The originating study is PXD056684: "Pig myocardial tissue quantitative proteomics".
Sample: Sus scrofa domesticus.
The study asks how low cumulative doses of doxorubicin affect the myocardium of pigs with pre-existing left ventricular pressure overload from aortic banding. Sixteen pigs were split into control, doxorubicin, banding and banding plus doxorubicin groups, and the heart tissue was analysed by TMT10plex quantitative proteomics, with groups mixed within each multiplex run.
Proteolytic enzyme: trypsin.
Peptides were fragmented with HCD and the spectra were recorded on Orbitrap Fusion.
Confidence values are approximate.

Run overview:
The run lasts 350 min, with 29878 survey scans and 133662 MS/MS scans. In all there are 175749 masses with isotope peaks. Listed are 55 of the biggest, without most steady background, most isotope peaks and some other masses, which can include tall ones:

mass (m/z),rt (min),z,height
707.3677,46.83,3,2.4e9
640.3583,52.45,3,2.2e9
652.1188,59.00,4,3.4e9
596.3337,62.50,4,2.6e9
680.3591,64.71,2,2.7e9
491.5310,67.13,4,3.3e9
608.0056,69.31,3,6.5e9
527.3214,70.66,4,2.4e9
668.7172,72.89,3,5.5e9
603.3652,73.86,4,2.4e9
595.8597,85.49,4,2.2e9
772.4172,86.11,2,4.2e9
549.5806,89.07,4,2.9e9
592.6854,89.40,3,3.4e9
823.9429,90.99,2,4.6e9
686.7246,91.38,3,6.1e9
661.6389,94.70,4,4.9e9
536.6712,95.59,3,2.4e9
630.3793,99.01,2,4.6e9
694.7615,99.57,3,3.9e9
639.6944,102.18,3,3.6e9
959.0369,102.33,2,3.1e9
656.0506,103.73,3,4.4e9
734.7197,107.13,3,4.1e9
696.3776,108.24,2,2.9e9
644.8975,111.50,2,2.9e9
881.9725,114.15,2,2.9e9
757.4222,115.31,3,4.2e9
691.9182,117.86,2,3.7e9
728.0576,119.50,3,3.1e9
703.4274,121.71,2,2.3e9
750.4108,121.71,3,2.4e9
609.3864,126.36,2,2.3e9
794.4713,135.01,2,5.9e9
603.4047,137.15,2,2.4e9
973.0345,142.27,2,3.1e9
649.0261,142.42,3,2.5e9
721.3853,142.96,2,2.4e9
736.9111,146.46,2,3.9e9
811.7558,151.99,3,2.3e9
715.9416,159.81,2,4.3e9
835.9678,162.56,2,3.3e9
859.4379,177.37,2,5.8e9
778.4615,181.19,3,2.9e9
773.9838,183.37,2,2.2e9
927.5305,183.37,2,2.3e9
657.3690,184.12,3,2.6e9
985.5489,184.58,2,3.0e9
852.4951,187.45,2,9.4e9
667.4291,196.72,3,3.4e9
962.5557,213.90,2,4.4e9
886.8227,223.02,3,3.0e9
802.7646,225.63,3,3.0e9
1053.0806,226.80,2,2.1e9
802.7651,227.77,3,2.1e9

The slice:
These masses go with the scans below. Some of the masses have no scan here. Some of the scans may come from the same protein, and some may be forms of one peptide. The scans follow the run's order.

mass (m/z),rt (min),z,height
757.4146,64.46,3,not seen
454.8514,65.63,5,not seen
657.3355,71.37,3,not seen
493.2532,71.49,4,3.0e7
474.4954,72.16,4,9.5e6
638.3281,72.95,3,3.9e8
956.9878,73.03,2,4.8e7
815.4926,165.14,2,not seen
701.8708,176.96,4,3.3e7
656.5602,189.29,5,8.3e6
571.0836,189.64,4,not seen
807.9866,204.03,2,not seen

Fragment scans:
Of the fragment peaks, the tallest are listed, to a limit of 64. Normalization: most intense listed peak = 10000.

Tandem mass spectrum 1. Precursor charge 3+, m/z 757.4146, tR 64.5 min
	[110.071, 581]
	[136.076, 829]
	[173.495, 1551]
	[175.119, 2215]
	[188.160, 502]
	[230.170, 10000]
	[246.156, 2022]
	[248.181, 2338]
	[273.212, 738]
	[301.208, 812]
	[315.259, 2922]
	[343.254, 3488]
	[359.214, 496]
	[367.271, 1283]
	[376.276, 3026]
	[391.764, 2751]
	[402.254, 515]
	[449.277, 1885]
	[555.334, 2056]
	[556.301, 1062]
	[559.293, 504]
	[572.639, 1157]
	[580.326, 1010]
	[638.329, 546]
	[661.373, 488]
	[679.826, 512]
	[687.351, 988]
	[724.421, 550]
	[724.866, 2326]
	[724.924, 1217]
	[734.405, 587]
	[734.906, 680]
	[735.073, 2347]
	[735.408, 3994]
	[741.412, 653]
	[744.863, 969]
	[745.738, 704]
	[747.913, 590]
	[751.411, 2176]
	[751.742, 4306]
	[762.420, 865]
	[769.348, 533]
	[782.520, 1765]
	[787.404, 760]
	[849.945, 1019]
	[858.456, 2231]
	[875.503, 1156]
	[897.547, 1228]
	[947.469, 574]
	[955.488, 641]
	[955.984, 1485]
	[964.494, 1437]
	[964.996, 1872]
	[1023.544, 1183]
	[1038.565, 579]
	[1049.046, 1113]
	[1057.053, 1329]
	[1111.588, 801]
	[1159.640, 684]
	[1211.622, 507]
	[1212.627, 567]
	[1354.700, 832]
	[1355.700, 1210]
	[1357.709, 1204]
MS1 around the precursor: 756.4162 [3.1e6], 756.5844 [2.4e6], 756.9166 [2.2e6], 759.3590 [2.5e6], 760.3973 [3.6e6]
Fragment matches: 110.07 immonium H, 230.17 tag ion, 315.26 a1, 343.25 b1, 376.28 y1, 391.76 y4²⁺, 449.28 y5²⁺, 555.33 b3, 556.30 b8²⁺, 572.64 y12³⁺, 580.33 y7²⁺, 687.35 b10²⁺, 744.86 b11²⁺, 751.41 parent-H2O³⁺, 751.74 parent-NH3³⁺, 782.52 y4, 849.95 y12-NH3²⁺, 858.46 y12²⁺, 897.55 y5, 955.49 y14-H2O²⁺, 955.98 y14-NH3²⁺, 964.49 y14²⁺, 965.00 y14²⁺+i, 1111.59 b8, 1159.64 y7
Peptide matches:
* (tmt)-IPDGERVDFDDIHRK(tmt) | 99%
Source protein: Troponin T, cardiac muscle (Tnnt2, H8WGD3)
Likely co-fragmented peptide: (tmt)-ATSTATLYVEAR (2+), giving 175.12 y1, 246.16 y2, 402.25 b2, 661.37 b5, 762.42 b6, 875.50 b7, 1023.54 y9, 1038.57 b8, 1211.62 y11

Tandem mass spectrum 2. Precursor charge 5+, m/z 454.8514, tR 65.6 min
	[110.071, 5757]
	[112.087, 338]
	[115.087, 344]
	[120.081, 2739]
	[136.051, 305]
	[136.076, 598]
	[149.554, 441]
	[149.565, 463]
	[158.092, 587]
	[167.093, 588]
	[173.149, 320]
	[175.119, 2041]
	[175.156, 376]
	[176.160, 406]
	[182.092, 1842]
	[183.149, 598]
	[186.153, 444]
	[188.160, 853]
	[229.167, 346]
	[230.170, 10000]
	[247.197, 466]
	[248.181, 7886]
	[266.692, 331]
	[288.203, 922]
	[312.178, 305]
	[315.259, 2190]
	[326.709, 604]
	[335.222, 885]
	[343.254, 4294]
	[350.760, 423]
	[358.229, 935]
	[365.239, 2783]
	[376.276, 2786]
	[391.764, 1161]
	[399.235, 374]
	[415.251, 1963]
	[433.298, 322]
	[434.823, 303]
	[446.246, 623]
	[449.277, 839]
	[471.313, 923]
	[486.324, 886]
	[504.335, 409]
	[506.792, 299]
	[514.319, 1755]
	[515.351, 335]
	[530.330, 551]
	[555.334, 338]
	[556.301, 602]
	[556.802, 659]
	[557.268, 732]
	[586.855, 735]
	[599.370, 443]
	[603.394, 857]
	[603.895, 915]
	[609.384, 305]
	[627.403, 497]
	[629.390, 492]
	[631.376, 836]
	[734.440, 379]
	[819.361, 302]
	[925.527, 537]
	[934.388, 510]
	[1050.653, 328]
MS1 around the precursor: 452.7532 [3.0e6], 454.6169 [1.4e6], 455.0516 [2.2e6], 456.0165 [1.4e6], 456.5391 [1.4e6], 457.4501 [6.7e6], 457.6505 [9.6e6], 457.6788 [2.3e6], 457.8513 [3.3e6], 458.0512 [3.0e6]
The same neutral mass as scan 1, in a different charge state. The peaks in common include that scan's b1, b3, b8²⁺, y1, y4²⁺ and y5²⁺.
Fragment matches: 110.07 immonium H, 112.09 immonium R-NH3, 120.08 immonium F, 230.17 tag ion, 266.69 y2²⁺, 315.26 a1, 326.71 y3-NH3²⁺, 335.22 y3²⁺, 343.25 b1, 376.28 y1, 391.76 y4²⁺, 449.28 y5²⁺, 506.79 y6²⁺, 515.35 y2-NH3, 555.33 b3, 556.30 b8²⁺, 556.80 b8²⁺+i
Peptide matches:
* (tmt)-IPDGERVDFDDIHRK(tmt) | 99%
Source protein: Troponin T, cardiac muscle (Tnnt2, H8WGD3)

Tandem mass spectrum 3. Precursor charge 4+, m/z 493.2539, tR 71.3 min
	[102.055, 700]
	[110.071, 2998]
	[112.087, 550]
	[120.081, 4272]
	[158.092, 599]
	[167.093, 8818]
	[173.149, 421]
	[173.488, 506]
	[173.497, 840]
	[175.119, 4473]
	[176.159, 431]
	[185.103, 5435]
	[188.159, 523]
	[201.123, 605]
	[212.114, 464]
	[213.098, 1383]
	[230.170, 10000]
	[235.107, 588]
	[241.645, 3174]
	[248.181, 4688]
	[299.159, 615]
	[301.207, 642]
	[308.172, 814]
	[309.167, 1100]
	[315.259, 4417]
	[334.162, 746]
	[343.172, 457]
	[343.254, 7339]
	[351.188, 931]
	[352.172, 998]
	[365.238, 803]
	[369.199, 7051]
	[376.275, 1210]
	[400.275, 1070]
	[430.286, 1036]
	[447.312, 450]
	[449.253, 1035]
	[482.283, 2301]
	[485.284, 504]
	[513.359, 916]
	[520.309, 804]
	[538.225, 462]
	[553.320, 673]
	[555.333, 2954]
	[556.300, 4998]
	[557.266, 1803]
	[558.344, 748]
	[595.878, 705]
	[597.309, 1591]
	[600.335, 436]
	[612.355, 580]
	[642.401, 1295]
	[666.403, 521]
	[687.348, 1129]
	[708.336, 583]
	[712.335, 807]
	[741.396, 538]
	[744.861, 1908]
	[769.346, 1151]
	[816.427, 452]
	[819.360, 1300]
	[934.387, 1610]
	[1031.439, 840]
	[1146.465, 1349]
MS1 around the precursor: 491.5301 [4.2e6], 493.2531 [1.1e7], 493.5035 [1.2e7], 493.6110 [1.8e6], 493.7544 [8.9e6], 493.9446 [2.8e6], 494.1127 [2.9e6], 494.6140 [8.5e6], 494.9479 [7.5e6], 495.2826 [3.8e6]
Relative to scan 2, the neutral mass is about 300.23 Da lighter. The peaks in common include that scan's b1, b3 and b8²⁺. Shifted by that mass, divided by the ion's charge: that scan's y3²⁺ to 185.10 (y2²⁺ here), y4²⁺ to 241.65 (y3²⁺ here), y5²⁺ to 299.16 (y4²⁺ here).
Fragment matches: 102.06 immonium E, 110.07 immonium H, 112.09 immonium R-NH3, 120.08 immonium F, 158.09 y1-NH3, 175.12 y1, 185.10 y2²⁺, 230.17 tag ion, 241.65 y3²⁺, 299.16 y4²⁺, 308.17 internal IH(cam), 315.26 a1, 343.17 internal GER, 343.25 b1, 351.19 y2-H2O, 352.17 y2-NH3, 369.20 y2, 449.25 b6²⁺, 482.28 y3, 538.23 internal DDIH(cam), 555.33 b3, 556.30 b8²⁺, 597.31 y4, 612.36 b4, 687.35 b10²⁺, 708.34 y11²⁺, 712.34 y5, 741.40 b5, 744.86 b11²⁺
Peptide matches:
* (tmt)-IPDGERVDFDDIH(cam)R | 90%
Source protein: Troponin T, cardiac muscle (Tnnt2, H8WGD3)

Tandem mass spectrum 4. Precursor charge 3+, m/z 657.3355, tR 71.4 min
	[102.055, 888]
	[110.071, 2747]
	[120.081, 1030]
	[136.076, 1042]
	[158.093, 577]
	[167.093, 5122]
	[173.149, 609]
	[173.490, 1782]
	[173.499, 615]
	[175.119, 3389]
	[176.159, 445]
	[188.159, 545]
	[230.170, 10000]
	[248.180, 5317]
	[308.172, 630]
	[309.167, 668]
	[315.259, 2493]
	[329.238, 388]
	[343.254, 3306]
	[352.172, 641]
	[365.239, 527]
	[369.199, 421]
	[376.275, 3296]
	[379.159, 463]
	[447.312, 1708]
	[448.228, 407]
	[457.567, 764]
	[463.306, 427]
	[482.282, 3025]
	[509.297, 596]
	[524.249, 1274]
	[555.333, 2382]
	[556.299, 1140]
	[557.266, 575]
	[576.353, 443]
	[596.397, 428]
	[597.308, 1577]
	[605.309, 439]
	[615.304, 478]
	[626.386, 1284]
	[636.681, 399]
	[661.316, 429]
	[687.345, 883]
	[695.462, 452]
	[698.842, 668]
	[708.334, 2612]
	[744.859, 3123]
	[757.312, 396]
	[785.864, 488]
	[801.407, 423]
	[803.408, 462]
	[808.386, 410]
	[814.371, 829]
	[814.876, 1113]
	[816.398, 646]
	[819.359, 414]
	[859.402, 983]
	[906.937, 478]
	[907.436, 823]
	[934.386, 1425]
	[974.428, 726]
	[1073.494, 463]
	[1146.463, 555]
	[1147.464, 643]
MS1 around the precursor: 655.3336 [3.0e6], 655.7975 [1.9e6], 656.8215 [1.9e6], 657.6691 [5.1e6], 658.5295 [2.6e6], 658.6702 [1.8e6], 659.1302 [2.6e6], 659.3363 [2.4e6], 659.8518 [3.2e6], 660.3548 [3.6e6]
The same neutral mass as scan 3, at another charge and at about the same time. Recurring here: scan 3's b8²⁺, b10²⁺, b11²⁺, y1, y2, y3, y4 and y11²⁺.
Fragment matches: 102.06 immonium E, 110.07 immonium H, 120.08 immonium F, 158.09 y1-NH3, 175.12 y1, 230.17 tag ion, 315.26 a1, 343.25 b1, 352.17 y2-NH3, 369.20 y2, 482.28 y3, 555.33 b3, 556.30 b8²⁺, 597.31 y4, 615.30 y9²⁺, 687.35 b10²⁺, 708.33 y11²⁺, 744.86 b11²⁺, 801.41 b12²⁺, 814.37 y13²⁺, 814.88 y13²⁺+i, 859.40 y6, 974.43 y7, 1073.49 y8
Peptide matches:
* (tmt)-IPDGERVDFDDIH(cam)R | 90%
Source protein: Troponin T, cardiac muscle (Tnnt2, H8WGD3)

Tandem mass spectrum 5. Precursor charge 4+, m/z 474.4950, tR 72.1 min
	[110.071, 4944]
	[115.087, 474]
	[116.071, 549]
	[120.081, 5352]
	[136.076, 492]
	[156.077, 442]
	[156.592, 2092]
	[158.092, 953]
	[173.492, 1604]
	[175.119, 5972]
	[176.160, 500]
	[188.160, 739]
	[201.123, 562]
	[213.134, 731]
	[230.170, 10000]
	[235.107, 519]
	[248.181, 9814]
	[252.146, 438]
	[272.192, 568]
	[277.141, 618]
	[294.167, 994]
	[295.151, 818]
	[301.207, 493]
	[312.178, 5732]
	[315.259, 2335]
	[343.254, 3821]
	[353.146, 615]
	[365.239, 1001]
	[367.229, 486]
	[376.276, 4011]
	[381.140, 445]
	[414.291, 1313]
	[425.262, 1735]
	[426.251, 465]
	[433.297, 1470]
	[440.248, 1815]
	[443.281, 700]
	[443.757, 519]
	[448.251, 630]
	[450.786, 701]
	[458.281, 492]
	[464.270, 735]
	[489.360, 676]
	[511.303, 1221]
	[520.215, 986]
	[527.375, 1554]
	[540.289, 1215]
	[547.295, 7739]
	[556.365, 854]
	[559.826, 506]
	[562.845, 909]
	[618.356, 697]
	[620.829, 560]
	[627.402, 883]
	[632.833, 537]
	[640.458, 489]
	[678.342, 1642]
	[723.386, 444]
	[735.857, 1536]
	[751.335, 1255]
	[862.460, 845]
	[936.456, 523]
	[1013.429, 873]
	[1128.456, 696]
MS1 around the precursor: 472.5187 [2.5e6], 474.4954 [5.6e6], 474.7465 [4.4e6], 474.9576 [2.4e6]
Fragment matches: 110.07 immonium H, 120.08 immonium F, 156.59 y2²⁺, 158.09 y1-NH3, 175.12 y1, 213.13 y3²⁺, 230.17 tag ion, 294.17 y2-H2O, 295.15 y2-NH3, 312.18 y2, 315.26 a1, 343.25 b1, 381.14 internal PD(-h2o)GE, 425.26 y3, 440.25 b6²⁺, 540.29 y4, 547.30 b8²⁺, 620.83 b9²⁺, 678.34 b10²⁺, 723.39 b5, 735.86 b11²⁺, 862.46 b6-NH3
Peptide matches:
* (tmt)-IPD(-h2o)GERVDFDDIHR | 55%
* (tmt)-IPDGE(-h2o)RVDFDDIHR | 30%
Too few site-determining ions to place the modification firmly.
Source protein: Troponin T, cardiac muscle (Tnnt2, H8WGD3)

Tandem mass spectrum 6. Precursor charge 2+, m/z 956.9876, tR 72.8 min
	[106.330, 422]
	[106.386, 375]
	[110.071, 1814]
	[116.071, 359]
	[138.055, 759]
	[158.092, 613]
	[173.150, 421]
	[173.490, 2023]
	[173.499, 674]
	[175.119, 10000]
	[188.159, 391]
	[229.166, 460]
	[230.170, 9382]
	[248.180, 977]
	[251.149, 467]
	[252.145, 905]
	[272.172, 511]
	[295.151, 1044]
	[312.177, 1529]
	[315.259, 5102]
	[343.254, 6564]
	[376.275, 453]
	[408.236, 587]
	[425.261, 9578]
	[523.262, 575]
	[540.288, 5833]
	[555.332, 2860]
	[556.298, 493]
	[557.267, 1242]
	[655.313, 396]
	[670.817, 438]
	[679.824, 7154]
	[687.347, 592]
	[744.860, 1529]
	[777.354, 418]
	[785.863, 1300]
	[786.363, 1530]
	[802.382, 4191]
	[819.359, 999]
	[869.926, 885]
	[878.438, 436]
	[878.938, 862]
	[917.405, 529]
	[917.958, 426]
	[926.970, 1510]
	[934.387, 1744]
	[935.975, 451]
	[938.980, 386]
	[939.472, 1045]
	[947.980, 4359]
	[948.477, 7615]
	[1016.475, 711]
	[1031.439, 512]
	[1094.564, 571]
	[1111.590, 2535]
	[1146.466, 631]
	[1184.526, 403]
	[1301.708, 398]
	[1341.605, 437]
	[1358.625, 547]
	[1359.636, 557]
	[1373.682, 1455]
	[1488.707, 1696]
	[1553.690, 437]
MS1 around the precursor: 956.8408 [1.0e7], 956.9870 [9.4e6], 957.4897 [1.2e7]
Relative to scan 4, the neutral mass is about 57.02 Da lighter. Shared peaks include scan 4's b1, b3, b8²⁺, b10²⁺, b11²⁺ and y1. Moved by the same mass: scan 4's y2 to 312.18, y3 to 425.26, y4 to 540.29, y6 to 802.38, y7 to 917.41.
Fragment matches: 110.07 immonium H, 158.09 y1-NH3, 175.12 y1, 230.17 tag ion, 251.15 internal IH, 295.15 y2-NH3, 312.18 y2, 315.26 a1, 343.25 b1, 408.24 y3-NH3, 425.26 y3, 523.26 y4-NH3, 540.29 y4, 555.33 b3, 556.30 b8²⁺, 655.31 y5, 670.82 y11-H2O²⁺, 679.82 y11²⁺, 687.35 b10²⁺, 744.86 b11²⁺, 777.35 y13-NH3²⁺, 785.86 y13²⁺, 786.36 y13²⁺+i, 802.38 y6, 869.93 b13²⁺, 917.41 y7, 947.98 parent-H2O²⁺, 948.48 parent-NH3²⁺, 1016.48 y8, 1094.56 b8-NH3, 1111.59 b8, 1341.61 y11-NH3, 1373.68 b10, 1488.71 b11, 1553.69 y13-NH3
Peptide matches:
* (tmt)-IPDGERVDFDDIHR | 99%
Source protein: Troponin T, cardiac muscle (Tnnt2, H8WGD3)

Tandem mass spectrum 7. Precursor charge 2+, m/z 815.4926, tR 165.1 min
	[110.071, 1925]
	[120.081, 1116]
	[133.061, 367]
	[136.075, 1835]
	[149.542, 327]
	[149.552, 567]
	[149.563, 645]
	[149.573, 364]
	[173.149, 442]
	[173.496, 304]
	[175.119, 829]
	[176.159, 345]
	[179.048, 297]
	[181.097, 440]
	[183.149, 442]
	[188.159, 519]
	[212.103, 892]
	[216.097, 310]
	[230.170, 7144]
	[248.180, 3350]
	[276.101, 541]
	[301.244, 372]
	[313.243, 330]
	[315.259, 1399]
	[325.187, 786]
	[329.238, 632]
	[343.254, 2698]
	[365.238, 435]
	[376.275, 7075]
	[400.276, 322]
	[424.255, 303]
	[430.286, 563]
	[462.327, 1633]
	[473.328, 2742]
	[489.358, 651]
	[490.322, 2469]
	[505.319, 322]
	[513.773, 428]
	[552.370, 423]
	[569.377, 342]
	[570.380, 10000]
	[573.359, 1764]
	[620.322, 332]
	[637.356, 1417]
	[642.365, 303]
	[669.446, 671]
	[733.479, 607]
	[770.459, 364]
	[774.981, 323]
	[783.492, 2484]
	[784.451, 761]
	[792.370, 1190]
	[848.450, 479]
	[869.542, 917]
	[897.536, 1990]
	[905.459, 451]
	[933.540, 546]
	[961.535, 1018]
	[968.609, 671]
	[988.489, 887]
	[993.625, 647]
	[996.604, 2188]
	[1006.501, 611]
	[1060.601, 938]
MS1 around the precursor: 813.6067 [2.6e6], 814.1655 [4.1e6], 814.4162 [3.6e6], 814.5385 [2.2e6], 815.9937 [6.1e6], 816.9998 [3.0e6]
Fragment matches: 120.08 immonium F, 212.10 internal PN, 230.17 tag ion, 315.26 a1, 325.19 internal PNL, 343.25 b1, 376.28 y1, 424.26 internal PNLV, 462.33 a2, 473.33 y2, 490.32 b2, 552.37 y3-H2O, 570.38 y3, 573.36 b3-CH4SO, 637.36 b3, 669.45 y4, 783.49 parent-CH4SO²⁺, 784.45 b5-CH4SO, 848.45 b5, 897.54 b6-CH4SO, 933.54 a6, 961.54 b6, 993.63 y7, 996.60 b7-CH4SO, 1060.60 b7
Peptide matches:
* (tmt)-LFM(ox)PNLVPPK(tmt) | 99%
Source protein: Troponin T, cardiac muscle (Tnnt2, H8WGD3)

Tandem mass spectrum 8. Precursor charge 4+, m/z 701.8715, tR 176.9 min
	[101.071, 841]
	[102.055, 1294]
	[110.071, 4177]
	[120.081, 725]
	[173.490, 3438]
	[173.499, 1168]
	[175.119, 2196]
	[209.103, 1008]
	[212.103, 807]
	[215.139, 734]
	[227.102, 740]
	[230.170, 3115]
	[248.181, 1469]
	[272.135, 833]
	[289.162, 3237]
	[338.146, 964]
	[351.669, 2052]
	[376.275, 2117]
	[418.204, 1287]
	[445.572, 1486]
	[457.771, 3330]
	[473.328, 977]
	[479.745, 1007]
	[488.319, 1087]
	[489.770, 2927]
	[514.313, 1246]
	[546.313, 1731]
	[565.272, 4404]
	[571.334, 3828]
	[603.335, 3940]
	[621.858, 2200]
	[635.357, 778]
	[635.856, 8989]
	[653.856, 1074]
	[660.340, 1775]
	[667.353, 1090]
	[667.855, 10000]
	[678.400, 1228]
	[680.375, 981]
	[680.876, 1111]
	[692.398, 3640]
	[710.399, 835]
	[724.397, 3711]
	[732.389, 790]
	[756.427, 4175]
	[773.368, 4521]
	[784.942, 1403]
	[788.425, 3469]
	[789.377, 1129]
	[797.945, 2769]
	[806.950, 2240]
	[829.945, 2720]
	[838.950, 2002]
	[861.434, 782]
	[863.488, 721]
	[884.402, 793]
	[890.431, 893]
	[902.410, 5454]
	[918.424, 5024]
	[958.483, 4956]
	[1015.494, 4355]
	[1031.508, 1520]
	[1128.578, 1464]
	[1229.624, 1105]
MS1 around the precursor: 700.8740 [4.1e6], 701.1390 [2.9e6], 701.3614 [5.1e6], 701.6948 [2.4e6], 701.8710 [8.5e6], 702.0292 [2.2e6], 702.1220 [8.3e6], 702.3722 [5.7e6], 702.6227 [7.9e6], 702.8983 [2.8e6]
Fragment matches: 101.07 immonium Q, 102.06 immonium E, 110.07 immonium H, 120.08 immonium F, 175.12 y1, 209.10 internal AH, 215.14 internal TL, 230.17 tag ion, 272.14 y2-NH3, 289.16 y2, 338.15 internal EAH, 351.67 y5²⁺, 418.20 y3, 489.77 b4²⁺, 546.31 b5²⁺, 565.27 y4, 603.34 b6²⁺, 667.86 b7²⁺, 724.40 b8²⁺, 773.37 y6, 788.43 b9²⁺, 829.95 b10-H2O²⁺, 838.95 b10²⁺, 884.40 y7-H2O, 902.41 y7, 1015.49 y8, 1128.58 y9, 1229.62 y10
Peptide matches:
* (tmt)-M(ox)EK(tmt)DLNELQTLIEAHFENR | 99%
Source protein: Troponin T, cardiac muscle (Tnnt2, H8WGD3)

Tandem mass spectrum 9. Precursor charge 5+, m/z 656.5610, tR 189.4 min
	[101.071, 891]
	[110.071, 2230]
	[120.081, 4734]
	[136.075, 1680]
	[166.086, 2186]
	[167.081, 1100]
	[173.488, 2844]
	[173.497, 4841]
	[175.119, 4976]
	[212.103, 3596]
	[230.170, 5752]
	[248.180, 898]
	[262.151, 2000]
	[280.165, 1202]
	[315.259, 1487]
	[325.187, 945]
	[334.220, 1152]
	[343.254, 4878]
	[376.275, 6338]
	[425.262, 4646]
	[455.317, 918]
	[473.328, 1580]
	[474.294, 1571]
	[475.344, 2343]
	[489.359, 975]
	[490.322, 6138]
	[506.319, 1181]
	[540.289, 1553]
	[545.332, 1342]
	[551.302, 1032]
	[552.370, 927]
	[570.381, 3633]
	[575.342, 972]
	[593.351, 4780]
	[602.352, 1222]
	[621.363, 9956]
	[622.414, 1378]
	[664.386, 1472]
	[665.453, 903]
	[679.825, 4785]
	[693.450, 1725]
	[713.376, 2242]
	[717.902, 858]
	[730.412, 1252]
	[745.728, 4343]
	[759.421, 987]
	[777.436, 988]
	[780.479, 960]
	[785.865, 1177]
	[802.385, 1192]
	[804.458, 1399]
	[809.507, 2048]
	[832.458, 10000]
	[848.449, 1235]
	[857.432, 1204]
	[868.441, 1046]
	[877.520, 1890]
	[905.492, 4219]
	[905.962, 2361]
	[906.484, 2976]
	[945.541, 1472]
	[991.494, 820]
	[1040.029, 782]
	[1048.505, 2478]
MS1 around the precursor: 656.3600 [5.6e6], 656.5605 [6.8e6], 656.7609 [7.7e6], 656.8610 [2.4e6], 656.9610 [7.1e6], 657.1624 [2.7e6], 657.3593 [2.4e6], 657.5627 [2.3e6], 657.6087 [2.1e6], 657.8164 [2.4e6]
Against scan 6, this peptide measures about 1365.81 Da heavier. Recurring here: scan 6's b1, y1, y3, y4, y6, y11²⁺ and y13²⁺.
Fragment matches: 110.07 immonium H, 120.08 immonium F, 175.12 y1, 212.10 internal PN, 230.17 tag ion, 315.26 a1, 325.19 internal PNL, 343.25 b1, 425.26 y3, 455.32 internal PK(tmt), 490.32 b2, 540.29 y4, 552.37 internal PPK(tmt), 621.36 b3, 665.45 internal PPK(tmt)I, 679.83 y11²⁺, 713.38 y16³⁺, 745.73 y17³⁺, 780.48 internal PK(tmt)IPD, 785.87 y13²⁺, 802.39 y6, 804.46 a5, 832.46 b5, 945.54 b6
Peptide matches:
* (tmt)-LFMPNLVPPK(tmt)IPDGERVDFDDIHR | 99%
Source protein: Troponin T, cardiac muscle (Tnnt2, H8WGD3)

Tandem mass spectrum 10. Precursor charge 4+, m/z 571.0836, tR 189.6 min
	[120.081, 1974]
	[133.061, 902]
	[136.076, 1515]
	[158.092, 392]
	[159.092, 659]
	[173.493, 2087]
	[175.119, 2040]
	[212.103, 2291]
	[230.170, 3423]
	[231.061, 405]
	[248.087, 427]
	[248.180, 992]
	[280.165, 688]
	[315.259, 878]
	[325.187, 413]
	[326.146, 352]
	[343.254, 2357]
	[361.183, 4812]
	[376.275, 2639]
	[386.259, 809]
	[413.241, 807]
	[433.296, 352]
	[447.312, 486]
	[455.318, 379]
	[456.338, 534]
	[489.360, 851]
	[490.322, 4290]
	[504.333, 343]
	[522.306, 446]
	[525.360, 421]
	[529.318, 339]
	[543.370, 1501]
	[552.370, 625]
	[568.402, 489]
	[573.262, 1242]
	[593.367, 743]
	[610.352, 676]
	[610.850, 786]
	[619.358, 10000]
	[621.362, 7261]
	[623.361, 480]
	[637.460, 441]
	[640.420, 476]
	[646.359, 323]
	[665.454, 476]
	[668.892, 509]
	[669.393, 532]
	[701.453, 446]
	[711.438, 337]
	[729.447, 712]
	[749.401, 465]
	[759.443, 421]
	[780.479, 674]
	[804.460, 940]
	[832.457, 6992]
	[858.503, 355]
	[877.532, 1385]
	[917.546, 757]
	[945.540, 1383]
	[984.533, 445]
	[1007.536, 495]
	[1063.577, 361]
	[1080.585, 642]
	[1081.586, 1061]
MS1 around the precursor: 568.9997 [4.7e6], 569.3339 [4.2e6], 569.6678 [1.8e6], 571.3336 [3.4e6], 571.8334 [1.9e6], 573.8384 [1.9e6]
Against scan 9, this peptide measures about 997.46 Da lighter. Shared peaks include that scan's b1, b2, b3, b5, b6 and y1. Shifted by that mass, divided by the ion's charge: scan 9's y17³⁺ to 413.24 (y9³⁺ here).
Fragment matches: 120.08 immonium F, 158.09 y1-NH3, 175.12 y1, 212.10 internal PN, 230.17 tag ion, 315.26 a1, 325.19 internal PNL, 343.25 b1, 361.18 y3, 413.24 y9³⁺, 455.32 internal PK(tmt), 490.32 b2, 522.31 y7²⁺, 552.37 internal PPK(tmt), 568.40 internal PK(tmt)I, 573.26 y5, 593.37 a3, 610.35 y9-H2O²⁺, 610.85 y9-NH3²⁺, 619.36 y9²⁺, 621.36 b3, 665.45 internal PPK(tmt)I, 668.89 y10²⁺, 669.39 y10²⁺+i, 780.48 internal PK(tmt)IPD, 804.46 a5, 832.46 b5, 877.53 internal PPK(tmt)IPD, 917.55 a6, 945.54 b6
Peptide matches:
* (tmt)-LFMPNLVPPK(tmt)IPDGER | 99%
Source protein: Troponin T, cardiac muscle (Tnnt2, H8WGD3)

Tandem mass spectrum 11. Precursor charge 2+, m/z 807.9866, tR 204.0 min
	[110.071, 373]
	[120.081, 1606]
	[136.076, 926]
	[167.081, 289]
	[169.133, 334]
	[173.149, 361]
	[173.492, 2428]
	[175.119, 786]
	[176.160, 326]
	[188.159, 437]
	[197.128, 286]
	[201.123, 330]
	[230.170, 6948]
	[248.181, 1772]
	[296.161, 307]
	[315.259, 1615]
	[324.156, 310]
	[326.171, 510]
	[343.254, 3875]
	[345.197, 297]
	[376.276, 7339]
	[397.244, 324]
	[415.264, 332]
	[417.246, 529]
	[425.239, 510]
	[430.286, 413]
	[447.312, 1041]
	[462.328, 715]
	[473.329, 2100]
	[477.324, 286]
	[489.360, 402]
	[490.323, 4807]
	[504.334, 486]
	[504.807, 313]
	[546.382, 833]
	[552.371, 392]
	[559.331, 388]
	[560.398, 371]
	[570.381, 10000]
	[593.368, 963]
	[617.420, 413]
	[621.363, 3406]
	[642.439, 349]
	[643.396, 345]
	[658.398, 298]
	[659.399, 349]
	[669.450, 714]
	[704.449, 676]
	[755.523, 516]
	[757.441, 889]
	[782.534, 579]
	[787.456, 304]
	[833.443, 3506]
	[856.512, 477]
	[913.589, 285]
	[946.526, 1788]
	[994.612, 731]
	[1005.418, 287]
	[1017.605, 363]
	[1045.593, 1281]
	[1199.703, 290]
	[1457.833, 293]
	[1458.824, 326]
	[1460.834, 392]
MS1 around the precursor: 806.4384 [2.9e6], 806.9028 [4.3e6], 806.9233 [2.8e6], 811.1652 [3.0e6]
Relative to scan 7, the neutral mass is about 15.01 Da lighter. The peaks in common include that scan's b1, b2, y1, y2, y3 and y4. Moved by the same mass: scan 7's b5 to 833.44, b6 to 946.53, b7 to 1045.59.
Fragment matches: 120.08 immonium F, 169.13 internal VP-CO, 197.13 internal VP, 230.17 tag ion, 315.26 a1, 326.17 internal PN(deam)L, 343.25 b1, 376.28 y1, 425.24 internal PN(deam)LV, 462.33 a2, 473.33 y2, 490.32 b2, 552.37 y3-H2O, 570.38 y3, 593.37 a3, 621.36 b3, 669.45 y4, 782.53 y5, 833.44 b5, 946.53 b6, 994.61 y7, 1017.61 a7, 1045.59 b7
Peptide matches:
* (tmt)-LFMPN(deam)LVPPK(tmt) | 98%
Source protein: Troponin T, cardiac muscle (Tnnt2, H8WGD3)

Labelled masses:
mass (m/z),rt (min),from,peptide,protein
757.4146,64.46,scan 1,(tmt)-IPDGERVDFDDIHRK(tmt),Tnnt2
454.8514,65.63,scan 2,(tmt)-IPDGERVDFDDIHRK(tmt),Tnnt2
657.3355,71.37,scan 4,(tmt)-IPDGERVDFDDIH(cam)R,Tnnt2
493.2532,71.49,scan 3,(tmt)-IPDGERVDFDDIH(cam)R,Tnnt2
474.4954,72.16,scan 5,(tmt)-IPD(-h2o)GERVDFDDIHR (site uncertain),Tnnt2
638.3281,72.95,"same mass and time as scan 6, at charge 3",(tmt)-IPDGERVDFDDIHR,Tnnt2
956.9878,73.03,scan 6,(tmt)-IPDGERVDFDDIHR,Tnnt2
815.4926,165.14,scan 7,(tmt)-LFM(ox)PNLVPPK(tmt),Tnnt2
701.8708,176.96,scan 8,(tmt)-M(ox)EK(tmt)DLNELQTLIEAHFENR,Tnnt2
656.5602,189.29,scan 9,(tmt)-LFMPNLVPPK(tmt)IPDGERVDFDDIHR,Tnnt2
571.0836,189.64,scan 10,(tmt)-LFMPNLVPPK(tmt)IPDGER,Tnnt2
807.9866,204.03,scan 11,(tmt)-LFMPN(deam)LVPPK(tmt),Tnnt2

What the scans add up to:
- Scans 1, 2, 3, 4, 5, 6, 7, 8, 9, 10 and 11: 6 peptides of Troponin T, cardiac muscle (Tnnt2, H8WGD3). These scans cover residues 79-103 and 105-123 of its 297 residues.